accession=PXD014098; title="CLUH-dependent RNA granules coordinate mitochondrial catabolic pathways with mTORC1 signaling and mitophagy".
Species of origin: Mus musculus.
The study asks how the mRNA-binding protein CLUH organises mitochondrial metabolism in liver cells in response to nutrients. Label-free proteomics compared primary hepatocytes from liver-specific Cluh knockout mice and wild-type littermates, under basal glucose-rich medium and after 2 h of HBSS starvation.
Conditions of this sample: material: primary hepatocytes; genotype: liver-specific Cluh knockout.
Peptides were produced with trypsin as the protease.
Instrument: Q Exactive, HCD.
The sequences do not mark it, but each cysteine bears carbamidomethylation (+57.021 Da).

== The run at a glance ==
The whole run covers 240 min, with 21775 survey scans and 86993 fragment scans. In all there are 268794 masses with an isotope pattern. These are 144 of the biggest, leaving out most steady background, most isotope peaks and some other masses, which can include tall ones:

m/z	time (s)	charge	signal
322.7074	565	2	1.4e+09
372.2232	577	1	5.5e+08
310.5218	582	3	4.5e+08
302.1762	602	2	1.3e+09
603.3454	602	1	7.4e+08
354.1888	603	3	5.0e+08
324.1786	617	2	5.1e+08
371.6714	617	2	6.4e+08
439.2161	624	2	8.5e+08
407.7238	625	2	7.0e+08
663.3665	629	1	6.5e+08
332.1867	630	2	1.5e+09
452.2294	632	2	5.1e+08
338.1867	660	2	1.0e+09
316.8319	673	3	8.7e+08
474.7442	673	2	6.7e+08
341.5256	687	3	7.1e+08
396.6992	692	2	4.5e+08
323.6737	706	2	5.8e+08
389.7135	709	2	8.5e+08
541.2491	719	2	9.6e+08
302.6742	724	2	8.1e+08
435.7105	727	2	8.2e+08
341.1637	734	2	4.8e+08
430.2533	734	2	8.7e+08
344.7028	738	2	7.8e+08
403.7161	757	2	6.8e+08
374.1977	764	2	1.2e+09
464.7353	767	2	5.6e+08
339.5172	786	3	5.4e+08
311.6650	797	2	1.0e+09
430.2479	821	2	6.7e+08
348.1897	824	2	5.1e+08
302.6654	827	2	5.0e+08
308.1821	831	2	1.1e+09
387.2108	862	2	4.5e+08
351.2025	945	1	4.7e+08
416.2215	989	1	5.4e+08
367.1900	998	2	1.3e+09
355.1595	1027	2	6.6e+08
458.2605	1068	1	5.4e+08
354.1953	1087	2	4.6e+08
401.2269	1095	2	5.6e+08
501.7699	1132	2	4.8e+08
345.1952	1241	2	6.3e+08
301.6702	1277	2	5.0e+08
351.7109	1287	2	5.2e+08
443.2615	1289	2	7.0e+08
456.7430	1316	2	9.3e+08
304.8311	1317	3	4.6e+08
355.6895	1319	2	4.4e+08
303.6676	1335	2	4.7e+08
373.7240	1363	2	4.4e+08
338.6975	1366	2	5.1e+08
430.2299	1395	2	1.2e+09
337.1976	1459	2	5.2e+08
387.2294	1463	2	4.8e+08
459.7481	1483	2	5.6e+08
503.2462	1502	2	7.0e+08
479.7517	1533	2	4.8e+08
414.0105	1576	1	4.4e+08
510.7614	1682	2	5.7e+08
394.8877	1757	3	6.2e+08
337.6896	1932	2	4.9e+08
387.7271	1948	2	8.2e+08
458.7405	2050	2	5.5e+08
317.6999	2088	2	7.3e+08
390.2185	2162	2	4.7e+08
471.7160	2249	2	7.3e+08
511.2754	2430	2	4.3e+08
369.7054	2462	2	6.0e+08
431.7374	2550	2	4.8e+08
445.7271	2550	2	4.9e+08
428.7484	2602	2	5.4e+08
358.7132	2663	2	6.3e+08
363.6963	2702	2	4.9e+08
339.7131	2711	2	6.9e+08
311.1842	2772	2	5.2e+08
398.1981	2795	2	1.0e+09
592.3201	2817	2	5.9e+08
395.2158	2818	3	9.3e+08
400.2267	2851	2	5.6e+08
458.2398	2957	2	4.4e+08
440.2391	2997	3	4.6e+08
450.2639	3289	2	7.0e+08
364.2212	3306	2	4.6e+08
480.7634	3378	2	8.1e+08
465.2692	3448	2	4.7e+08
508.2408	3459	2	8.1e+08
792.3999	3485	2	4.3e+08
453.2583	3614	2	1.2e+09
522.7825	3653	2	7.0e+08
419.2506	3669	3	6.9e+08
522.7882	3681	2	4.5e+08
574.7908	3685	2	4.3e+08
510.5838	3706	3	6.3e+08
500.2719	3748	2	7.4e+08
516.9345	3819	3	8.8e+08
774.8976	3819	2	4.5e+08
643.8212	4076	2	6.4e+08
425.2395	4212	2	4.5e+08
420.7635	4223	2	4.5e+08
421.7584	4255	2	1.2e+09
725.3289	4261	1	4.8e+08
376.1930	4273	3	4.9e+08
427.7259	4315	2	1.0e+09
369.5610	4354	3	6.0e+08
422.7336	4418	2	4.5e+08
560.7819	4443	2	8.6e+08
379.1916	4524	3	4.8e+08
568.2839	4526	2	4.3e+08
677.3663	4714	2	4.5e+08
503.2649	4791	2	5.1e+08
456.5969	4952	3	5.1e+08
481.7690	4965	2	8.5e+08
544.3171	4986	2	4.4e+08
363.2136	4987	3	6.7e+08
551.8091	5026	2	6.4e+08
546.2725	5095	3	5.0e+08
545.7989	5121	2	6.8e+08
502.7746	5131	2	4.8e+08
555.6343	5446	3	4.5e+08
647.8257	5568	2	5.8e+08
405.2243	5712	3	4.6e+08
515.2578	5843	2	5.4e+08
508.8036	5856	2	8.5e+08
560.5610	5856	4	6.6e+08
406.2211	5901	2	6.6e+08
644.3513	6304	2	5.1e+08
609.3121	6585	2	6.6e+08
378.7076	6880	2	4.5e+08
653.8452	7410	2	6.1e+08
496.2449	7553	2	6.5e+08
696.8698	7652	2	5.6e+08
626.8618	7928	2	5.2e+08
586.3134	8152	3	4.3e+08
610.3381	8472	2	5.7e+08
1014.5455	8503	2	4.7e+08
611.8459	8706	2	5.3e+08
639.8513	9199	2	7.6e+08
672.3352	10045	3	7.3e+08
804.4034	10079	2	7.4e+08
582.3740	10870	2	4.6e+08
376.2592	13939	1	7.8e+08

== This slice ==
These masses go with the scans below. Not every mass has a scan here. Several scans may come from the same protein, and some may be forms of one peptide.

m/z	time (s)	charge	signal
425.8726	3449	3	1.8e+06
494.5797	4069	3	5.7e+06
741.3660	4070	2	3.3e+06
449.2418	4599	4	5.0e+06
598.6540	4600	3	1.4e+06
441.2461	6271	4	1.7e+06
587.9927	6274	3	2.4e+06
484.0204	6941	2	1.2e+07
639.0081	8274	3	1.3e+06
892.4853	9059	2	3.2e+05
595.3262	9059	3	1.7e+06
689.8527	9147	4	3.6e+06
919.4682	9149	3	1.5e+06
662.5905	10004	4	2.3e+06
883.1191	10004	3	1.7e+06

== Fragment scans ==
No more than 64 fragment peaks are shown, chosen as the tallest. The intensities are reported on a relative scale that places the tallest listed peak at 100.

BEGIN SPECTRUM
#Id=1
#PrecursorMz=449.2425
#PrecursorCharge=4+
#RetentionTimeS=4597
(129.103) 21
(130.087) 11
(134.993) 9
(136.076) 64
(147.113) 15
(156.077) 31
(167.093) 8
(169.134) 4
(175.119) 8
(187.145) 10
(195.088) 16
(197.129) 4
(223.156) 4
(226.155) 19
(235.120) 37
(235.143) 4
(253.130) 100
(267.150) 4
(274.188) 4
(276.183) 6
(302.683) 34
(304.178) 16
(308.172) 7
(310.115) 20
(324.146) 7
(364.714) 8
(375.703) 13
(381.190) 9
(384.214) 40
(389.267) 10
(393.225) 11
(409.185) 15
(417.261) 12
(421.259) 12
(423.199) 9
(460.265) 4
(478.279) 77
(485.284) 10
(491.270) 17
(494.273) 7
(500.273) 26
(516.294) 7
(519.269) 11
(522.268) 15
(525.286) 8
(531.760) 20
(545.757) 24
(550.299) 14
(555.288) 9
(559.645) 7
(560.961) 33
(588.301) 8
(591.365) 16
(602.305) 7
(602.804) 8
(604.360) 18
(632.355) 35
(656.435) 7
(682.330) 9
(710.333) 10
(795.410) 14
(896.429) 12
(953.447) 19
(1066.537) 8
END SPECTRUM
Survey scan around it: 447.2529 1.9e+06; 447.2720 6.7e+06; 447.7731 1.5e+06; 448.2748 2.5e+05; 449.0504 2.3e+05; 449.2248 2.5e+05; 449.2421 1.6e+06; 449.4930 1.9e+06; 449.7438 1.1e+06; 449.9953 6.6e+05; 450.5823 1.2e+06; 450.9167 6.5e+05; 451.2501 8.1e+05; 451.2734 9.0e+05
Marked peaks:
y2: 253.130
y4: 478.279
immonium Y: 136.076
y2-H2O: 235.120
b5: 632.355
y14+++: 560.961
y1: 156.077
y9++: 500.273
internal DGH: 310.115
internal PK: 226.155
a5: 604.360
y9-H2O++: 491.270
internal GH: 195.088
y5: 591.365
internal VDGH: 409.185
b6: 795.410
internal TRNF: 519.269
y7++: 393.225
a2: 187.145
b4: 485.284
internal DGHI: 423.199
internal GH-CO: 167.093
y6++: 364.714
b10++ isotope: 602.804
b9: 1066.537
b5-NH3++: 308.172
b10++: 602.305
y4-H2O: 460.265
b2-H2O: 197.129
Candidates:
  ITRNFYVDGHIPKPH, confident

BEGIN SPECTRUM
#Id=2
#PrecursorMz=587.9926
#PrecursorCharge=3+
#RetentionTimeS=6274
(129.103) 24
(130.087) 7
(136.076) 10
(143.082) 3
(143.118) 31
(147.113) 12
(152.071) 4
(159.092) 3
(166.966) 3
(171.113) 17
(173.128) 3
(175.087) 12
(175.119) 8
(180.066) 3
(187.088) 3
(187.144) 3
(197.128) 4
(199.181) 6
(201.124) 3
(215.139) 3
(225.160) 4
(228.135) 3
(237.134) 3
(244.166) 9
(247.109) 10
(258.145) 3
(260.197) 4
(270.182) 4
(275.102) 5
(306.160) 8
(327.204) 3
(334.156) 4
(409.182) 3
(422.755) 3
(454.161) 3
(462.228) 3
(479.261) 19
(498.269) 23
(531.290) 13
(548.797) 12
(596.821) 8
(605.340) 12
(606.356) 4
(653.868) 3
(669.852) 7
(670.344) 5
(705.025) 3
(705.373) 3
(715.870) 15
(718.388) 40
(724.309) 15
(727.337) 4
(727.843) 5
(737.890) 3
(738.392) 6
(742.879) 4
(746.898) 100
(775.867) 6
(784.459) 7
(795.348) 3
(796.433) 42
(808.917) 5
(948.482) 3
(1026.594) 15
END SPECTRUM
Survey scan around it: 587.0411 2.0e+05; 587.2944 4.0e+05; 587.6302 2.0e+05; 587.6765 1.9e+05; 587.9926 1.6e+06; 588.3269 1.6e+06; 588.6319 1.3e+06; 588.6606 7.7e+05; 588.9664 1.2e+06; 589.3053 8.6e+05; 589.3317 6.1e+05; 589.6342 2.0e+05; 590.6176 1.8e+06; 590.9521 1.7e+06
Marked peaks:
y13++: 746.898
y14++: 796.433
y12++: 718.388
a2: 143.118
y13+++: 498.269
b2: 171.113
y14+++: 531.290
y9++: 548.797
y10++: 605.340
y10-NH3++: 596.821
y1: 175.119
y13-NH3++: 738.392
b3: 270.182
internal LS: 201.124
y13-H2O++: 737.890
b4: 327.204
y7++: 422.755
internal LS-CO: 173.128
y4: 462.228
Candidates:
  GLVGPELHDRLLSAER, confident

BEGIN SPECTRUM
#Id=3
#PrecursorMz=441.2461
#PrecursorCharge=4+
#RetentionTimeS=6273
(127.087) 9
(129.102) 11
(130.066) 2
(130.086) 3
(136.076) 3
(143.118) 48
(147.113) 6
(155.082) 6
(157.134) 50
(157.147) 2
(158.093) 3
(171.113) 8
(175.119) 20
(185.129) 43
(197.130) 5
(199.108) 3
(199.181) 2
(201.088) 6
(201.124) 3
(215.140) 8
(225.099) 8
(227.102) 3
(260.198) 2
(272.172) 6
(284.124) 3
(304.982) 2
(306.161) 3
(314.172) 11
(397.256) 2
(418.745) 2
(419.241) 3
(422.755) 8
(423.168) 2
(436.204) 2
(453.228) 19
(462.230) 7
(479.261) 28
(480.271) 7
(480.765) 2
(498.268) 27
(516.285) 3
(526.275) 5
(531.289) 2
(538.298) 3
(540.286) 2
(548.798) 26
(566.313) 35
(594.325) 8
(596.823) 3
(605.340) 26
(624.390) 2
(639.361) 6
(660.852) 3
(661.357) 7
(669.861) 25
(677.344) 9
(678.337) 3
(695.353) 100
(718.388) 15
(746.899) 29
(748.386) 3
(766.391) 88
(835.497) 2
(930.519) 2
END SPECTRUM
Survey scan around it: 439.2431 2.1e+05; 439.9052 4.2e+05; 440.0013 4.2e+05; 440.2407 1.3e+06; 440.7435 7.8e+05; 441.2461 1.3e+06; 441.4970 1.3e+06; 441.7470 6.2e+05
Same neutral mass as scan 2, in a different charge state and at about the same time. Shared peaks include scan 2's y4, y7++, y9++, y10++, y12++, y13++, y13+++ and y14+++.
Marked peaks:
a2: 143.118
y13++: 746.899
y12+++: 479.261
y13+++: 498.268
y9++: 548.798
y10++: 605.340
y11++: 669.861
y1: 175.119
y12++: 718.388
y7++: 422.755
b2: 171.113
y8++: 480.271
y4: 462.230
internal GPE: 284.124
y10-NH3++: 596.823
y11-H2O++: 660.852
y1-NH3: 158.093
y9-NH3++: 540.286
y14+++: 531.289
Candidates:
  GLVGPELHDRLLSAER, confident

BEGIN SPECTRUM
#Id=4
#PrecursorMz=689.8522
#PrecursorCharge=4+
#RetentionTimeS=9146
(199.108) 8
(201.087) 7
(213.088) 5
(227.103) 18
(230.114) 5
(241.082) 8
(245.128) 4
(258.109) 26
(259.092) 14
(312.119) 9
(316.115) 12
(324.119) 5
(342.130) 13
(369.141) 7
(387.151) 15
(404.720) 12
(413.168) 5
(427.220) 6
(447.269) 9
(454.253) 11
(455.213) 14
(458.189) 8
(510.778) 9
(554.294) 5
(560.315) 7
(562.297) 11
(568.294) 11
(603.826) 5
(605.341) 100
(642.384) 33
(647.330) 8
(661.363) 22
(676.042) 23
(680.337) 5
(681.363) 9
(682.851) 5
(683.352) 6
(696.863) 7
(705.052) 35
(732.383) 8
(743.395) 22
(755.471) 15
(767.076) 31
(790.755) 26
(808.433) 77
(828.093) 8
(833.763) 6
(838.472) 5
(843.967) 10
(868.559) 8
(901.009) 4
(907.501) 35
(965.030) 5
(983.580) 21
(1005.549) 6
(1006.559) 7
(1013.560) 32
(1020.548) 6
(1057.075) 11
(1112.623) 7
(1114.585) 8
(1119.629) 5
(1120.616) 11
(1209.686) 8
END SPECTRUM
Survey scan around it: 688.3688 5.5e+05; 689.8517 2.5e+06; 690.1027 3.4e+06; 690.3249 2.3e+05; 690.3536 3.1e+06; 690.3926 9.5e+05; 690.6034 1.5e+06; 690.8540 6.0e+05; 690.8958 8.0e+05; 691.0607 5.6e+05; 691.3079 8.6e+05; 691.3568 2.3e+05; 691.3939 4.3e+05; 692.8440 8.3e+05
Marked peaks:
y7: 808.433
y19+++: 705.052
y8: 907.501
y18++: 1013.560
y21+++: 767.076
b3: 258.109
y22+++: 790.755
y18+++: 676.042
y20+++: 743.395
y6: 661.363
internal PE: 227.103
b4: 387.151
internal EE: 259.092
internal GEE: 316.115
y7++: 404.720
y5: 562.297
y10: 1120.616
y8++: 454.253
y19++: 1057.075
y15++: 843.967
y4: 447.269
y20++: 1114.585
b5: 458.189
internal PE-CO: 199.108
internal EE-H2O: 241.082
b4-H2O: 369.141
internal EA: 201.087
y23+++: 833.763
internal SPEL: 427.220
y17++: 965.030
a3: 230.114
Candidates:
  AGEEAADSPELPRDVVNVVFVDRSGK, confident

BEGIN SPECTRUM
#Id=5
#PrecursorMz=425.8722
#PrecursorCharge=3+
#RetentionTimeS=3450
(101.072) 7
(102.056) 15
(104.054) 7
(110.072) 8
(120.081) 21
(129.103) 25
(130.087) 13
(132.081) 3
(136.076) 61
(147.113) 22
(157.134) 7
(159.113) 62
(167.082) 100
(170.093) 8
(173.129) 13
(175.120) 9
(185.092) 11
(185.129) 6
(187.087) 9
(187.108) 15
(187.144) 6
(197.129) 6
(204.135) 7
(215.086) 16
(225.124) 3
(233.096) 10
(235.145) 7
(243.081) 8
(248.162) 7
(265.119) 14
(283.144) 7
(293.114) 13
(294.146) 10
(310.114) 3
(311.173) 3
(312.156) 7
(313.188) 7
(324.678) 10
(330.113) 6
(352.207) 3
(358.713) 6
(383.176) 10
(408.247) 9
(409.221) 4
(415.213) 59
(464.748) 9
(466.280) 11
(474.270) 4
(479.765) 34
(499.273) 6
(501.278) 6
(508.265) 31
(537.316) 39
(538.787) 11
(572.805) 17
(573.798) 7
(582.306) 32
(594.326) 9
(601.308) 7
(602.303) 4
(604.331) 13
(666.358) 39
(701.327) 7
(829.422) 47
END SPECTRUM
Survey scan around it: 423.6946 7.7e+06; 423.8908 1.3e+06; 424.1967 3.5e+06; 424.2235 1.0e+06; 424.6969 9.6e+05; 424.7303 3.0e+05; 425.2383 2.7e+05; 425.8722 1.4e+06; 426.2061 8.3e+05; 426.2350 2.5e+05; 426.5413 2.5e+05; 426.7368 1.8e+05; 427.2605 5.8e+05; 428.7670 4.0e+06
Marked peaks:
immonium Y: 136.076
y6++: 415.213
y6: 829.422
y5: 666.358
y4: 537.316
y8++: 508.265
y1-H2O: 129.103
y1: 147.113
a1: 102.056
y1-NH3: 130.087
y3: 466.280
y5-H2O++: 324.678
a2: 233.096
y7++: 464.748
b2-H2O: 243.081
immonium M: 104.054
b3-H2O: 330.113
Candidates:
  EMSVYEAYRK, confident

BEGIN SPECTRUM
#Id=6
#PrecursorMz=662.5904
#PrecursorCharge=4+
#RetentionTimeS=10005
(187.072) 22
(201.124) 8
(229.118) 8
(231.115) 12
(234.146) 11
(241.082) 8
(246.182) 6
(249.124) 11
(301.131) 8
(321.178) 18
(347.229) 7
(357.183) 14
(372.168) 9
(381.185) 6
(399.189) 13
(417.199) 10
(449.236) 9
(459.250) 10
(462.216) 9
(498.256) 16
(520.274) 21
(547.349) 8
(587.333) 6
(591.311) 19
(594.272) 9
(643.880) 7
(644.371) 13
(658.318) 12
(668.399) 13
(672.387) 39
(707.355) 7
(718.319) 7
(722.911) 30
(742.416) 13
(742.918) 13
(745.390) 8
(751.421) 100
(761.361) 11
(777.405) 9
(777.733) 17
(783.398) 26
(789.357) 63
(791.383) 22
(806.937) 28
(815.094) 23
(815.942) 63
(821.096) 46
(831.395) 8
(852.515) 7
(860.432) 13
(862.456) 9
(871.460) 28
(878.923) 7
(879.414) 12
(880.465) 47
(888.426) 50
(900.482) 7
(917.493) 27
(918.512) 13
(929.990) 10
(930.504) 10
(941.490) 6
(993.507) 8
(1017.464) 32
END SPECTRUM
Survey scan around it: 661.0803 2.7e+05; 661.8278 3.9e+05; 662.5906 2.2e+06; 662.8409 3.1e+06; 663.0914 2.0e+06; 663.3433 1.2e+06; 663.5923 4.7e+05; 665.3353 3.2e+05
Marked peaks:
y15++: 751.421
y16++: 815.942
b7: 789.357
b8: 888.426
y17++: 880.465
y23+++: 821.096
y13++: 672.387
b9: 1017.464
y14++: 722.911
y17-H2O++: 871.460
y16-H2O++: 806.937
y22+++: 783.398
b2: 187.072
y5: 520.274
y6: 591.311
y3: 321.178
y15-H2O++ isotope: 742.918
a8: 860.432
y15-H2O++: 742.416
internal MV: 231.115
b6: 658.318
a7: 761.361
y2: 234.146
y18++: 929.990
y4: 449.236
internal LD: 229.118
b18++: 993.507
internal LD-CO: 201.124
y12++: 643.880
y11++: 587.333
Candidates:
  DALDRSMVEEGTGLRLLEAAAQSSK, confident

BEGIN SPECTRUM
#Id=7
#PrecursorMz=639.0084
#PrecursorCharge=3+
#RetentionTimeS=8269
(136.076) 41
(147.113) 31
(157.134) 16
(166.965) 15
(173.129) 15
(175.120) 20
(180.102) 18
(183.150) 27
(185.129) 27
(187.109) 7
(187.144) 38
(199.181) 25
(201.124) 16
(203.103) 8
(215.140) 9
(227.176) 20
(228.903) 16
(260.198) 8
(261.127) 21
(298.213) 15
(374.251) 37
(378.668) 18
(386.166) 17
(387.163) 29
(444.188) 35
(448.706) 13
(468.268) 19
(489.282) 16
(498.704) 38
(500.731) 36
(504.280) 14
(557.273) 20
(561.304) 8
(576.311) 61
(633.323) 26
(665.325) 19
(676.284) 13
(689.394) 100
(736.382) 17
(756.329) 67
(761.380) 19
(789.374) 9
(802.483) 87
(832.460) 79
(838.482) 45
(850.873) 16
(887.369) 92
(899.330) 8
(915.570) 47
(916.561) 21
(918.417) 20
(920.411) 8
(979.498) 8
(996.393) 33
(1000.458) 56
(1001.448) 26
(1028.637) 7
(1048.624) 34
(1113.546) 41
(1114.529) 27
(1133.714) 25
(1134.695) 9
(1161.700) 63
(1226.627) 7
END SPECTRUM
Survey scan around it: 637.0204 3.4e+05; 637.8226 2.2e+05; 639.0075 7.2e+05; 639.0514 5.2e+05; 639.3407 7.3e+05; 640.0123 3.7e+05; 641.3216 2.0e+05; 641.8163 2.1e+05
Marked peaks:
y6: 689.394
b8: 887.369
y7: 802.483
b7: 756.329
y5: 576.311
b9: 1000.458
y8: 915.570
b10: 1113.546
y3: 374.251
b9++: 500.731
b8++: 444.188
y1: 147.113
b3: 387.163
p-NH3+++: 633.323
internal LL-CO: 199.181
b10++: 557.273
internal LL: 227.176
b7++: 378.668
internal LS: 201.124
y4: 489.282
internal LS-CO: 173.129
y9: 1028.637
b11: 1226.627
Candidates:
  RDDPSGQMLLLLSDARK, confident

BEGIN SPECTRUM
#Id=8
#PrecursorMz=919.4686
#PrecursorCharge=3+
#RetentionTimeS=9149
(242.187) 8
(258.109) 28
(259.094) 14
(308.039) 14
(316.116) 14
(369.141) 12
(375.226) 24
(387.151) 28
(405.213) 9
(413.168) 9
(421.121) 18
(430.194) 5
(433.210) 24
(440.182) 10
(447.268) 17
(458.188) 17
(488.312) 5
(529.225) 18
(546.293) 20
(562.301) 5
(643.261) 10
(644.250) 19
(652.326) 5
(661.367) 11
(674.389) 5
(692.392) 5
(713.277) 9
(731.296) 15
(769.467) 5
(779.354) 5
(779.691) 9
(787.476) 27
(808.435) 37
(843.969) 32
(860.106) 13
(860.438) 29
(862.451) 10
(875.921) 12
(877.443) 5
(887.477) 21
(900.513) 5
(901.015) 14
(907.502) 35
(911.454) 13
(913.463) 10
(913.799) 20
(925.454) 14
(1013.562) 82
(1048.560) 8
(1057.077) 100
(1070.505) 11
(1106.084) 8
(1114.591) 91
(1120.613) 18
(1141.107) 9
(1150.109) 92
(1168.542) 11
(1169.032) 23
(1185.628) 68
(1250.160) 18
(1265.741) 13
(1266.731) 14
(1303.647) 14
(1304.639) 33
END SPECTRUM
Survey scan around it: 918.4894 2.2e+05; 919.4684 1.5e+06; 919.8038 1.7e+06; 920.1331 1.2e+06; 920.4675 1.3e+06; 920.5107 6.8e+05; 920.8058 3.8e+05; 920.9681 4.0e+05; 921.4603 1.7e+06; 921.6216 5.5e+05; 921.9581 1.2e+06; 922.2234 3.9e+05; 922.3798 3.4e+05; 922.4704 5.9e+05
Same neutral mass as scan 4, in a different charge state and at about the same time. Shared peaks include that scan's y6, y7, y8, y10, y15++, y18++, y19++ and y20++.
Marked peaks:
y19++: 1057.077
y21++: 1150.109
y20++: 1114.591
y18++: 1013.562
y22++: 1185.628
y7: 808.435
y8: 907.502
y15++: 843.969
b3: 258.109
b4: 387.151
p-NH3+++: 913.799
b7: 644.250
y23++: 1250.160
b6: 529.225
y10: 1120.613
y4: 447.268
b5: 458.188
internal EE: 259.094
internal GEE: 316.116
b18++: 925.454
b4-H2O: 369.141
b17++: 875.921
y6: 661.367
b5-H2O: 440.182
p-H2O+++: 913.463
y21-H2O++: 1141.107
b8-H2O: 713.277
y19-NH3++: 1048.560
y20-NH3++: 1106.084
y5: 562.301
y16++: 900.513
a5: 430.194
Candidates:
  AGEEAADSPELPRDVVNVVFVDRSGK, confident

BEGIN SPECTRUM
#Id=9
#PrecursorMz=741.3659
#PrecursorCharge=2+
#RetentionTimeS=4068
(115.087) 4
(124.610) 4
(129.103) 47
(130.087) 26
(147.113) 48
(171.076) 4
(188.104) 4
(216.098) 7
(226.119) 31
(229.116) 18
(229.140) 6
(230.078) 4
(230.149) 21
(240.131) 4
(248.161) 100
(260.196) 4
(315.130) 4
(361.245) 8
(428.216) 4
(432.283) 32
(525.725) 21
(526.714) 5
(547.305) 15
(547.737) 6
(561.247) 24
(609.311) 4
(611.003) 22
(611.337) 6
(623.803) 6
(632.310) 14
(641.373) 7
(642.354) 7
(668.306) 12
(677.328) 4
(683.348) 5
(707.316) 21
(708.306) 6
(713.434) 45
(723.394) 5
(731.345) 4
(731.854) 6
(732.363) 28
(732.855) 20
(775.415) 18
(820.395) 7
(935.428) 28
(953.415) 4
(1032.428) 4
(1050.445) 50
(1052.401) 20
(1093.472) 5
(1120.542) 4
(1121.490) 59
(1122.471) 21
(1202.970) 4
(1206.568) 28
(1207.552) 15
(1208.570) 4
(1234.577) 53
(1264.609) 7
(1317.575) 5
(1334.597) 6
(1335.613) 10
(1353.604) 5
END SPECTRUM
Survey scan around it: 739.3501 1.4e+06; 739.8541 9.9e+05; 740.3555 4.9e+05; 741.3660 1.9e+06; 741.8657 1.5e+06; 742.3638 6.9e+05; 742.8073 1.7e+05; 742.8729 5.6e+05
Marked peaks:
y2: 248.161
b10: 1121.490
b11: 1234.577
b9: 1050.445
y1: 147.113
y1-H2O: 129.103
y4: 432.283
p-H2O++: 732.363
a11: 1206.568
b8: 935.428
y1-NH3: 130.087
b10++: 561.247
b6: 707.316
y2-H2O: 230.149
b9++: 525.725
p-NH3++: 732.855
y7: 775.415
y5: 547.305
b12++: 668.306
b12: 1335.613
y3: 361.245
b7: 820.395
b9-H2O: 1032.428
Candidates:
  SGRQYDIDDAITK, confident

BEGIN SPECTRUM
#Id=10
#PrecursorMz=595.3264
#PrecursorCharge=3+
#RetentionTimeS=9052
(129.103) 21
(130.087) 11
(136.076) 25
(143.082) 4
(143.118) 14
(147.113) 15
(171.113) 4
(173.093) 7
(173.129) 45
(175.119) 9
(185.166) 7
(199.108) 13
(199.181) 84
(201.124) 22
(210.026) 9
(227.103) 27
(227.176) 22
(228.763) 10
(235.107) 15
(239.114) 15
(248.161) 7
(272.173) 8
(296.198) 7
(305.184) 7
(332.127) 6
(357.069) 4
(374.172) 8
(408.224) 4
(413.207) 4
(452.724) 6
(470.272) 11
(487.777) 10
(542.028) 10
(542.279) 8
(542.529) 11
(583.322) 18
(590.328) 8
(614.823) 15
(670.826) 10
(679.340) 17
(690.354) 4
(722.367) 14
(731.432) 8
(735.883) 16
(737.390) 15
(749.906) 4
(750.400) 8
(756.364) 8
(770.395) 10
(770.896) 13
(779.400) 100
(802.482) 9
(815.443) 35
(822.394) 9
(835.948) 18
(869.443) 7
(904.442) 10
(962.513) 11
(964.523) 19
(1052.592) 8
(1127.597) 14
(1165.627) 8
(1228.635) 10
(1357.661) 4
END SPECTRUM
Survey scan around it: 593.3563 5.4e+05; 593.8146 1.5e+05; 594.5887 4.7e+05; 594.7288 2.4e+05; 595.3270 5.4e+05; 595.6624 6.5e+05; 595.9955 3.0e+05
Marked peaks:
y13++: 779.400
a2: 199.181
internal IS-CO: 173.129
immonium Y: 136.076
internal IS: 201.124
b2: 227.176
y1-H2O: 129.103
y8: 964.523
y14++: 835.948
y11++: 679.340
y12++: 735.883
y10++: 614.823
y1: 147.113
y6: 737.390
y9: 1127.597
y13-NH3++: 770.896
y1-NH3: 130.087
y11-NH3++: 670.826
y13-H2O++: 770.395
y10: 1228.635
y5: 590.328
b3-H2O: 296.198
y3: 305.184
y2: 248.161
y11: 1357.661
Candidates:
  IISLETYNLFREGTK, confident

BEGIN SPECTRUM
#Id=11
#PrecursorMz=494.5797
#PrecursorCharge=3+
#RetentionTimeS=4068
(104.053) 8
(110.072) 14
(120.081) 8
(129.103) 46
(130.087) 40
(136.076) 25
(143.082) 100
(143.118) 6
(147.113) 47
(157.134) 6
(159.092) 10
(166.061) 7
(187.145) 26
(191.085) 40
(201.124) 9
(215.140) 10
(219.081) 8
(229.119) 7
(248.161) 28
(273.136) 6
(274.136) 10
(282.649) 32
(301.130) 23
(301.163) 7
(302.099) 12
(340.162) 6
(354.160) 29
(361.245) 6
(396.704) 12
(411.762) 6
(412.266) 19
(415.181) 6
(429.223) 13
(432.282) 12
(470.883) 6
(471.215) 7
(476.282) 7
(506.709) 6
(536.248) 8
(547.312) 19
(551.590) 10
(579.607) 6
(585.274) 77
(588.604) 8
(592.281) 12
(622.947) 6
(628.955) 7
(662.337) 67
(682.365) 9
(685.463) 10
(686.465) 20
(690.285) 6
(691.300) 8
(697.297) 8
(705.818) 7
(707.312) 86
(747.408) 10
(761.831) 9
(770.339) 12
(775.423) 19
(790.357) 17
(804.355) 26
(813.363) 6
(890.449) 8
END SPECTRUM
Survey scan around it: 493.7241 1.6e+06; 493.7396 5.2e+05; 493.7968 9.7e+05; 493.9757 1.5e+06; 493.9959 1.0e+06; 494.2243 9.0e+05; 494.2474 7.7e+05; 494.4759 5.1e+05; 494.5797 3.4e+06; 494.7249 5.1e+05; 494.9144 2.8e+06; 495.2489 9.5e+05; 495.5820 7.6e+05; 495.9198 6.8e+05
The same neutral mass as scan 9, in a different charge state and at about the same time. Recurring here: that scan's b6, y1, y2, y3, y4, y5 and y7.
Marked peaks:
b6: 707.312
y6: 662.337
y1: 147.113
y1-H2O: 129.103
y1-NH3: 130.087
b6++: 354.160
y2: 248.161
immonium Y: 136.076
y5: 547.312
y7: 775.423
b4: 429.223
internal DDA: 302.099
y4: 432.282
b5: 592.281
y8: 890.449
b3: 301.163
y3: 361.245
internal IDDA: 415.181
b6-NH3: 690.285
Candidates:
  SGRQYDIDDAITK, confident

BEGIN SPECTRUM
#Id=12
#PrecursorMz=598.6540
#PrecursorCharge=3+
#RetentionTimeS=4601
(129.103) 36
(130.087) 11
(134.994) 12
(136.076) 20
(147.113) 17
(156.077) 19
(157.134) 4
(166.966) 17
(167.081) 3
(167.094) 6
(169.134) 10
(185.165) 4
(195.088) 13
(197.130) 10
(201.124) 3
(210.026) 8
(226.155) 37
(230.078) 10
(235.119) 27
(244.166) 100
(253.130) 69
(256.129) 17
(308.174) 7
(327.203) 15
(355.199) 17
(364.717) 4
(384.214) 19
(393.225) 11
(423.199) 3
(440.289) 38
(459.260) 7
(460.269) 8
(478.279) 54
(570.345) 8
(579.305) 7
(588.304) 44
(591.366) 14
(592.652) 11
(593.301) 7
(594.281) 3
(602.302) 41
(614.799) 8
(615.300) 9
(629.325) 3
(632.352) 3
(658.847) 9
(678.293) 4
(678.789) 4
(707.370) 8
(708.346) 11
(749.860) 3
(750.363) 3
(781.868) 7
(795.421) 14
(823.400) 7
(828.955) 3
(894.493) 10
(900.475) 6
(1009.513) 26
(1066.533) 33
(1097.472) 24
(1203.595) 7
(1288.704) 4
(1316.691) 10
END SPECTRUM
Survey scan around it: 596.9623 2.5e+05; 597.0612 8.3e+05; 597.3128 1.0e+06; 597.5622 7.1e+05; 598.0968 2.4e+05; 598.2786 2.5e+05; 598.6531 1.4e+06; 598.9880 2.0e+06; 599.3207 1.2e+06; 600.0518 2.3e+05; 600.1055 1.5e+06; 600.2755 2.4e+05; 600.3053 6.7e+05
The same neutral mass as scan 1, at another charge and at about the same time. Recurring here: that scan's b9, b10++, y1, y2, y4, y5, y6++ and y7++.
Marked peaks:
y2: 253.130
y4: 478.279
b10++: 602.302
b9: 1066.533
y2-H2O: 235.119
b8: 1009.513
immonium Y: 136.076
y1: 156.077
y5: 591.366
b6: 795.421
p-H2O+++: 592.652
y7++: 393.225
b2-H2O: 197.130
b11: 1316.691
b7: 894.493
b11++: 658.847
y4-H2O: 460.269
b12++: 707.370
internal GHI: 308.174
b10: 1203.595
b10-H2O++: 593.301
y8: 900.475
y6++: 364.717
internal DGHI: 423.199
b5: 632.352
Candidates:
  ITRNFYVDGHIPKPH, confident

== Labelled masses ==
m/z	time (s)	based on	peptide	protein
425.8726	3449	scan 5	EMSVYEAYRK	Plec
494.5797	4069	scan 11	SGRQYDIDDAITK	Plec
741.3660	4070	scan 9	SGRQYDIDDAITK	Plec
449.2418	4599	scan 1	ITRNFYVDGHIPKPH	Fdx2
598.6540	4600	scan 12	ITRNFYVDGHIPKPH	Fdx2
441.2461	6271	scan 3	GLVGPELHDRLLSAER	Plec
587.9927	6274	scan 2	GLVGPELHDRLLSAER	Plec
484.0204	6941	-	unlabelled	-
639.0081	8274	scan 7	RDDPSGQMLLLLSDARK	Plec
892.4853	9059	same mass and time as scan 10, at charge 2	IISLETYNLFREGTK	Plec
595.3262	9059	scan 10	IISLETYNLFREGTK	Plec
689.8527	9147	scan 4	AGEEAADSPELPRDVVNVVFVDRSGK	Fdx2
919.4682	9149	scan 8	AGEEAADSPELPRDVVNVVFVDRSGK	Fdx2
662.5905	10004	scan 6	DALDRSMVEEGTGLRLLEAAAQSSK	Plec
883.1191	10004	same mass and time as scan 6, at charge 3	DALDRSMVEEGTGLRLLEAAAQSSK	Plec

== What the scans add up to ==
- Scans 1, 4, 8 and 12: 2 peptides of Ferredoxin-2, mitochondrial (Fdx2, Q9CPW2). These scans cover residues 44-69 and 160-174 of its 174 residues.
- Scans 2, 3, 5, 6, 7, 9, 10 and 11: 6 peptides of Plectin (Plec, Q9QXS1). These scans cover residues 3801-3815, 3895-3910, 4010-4026, 4295-4304, 4343-4355 and 4592-4616 of its 4691 residues.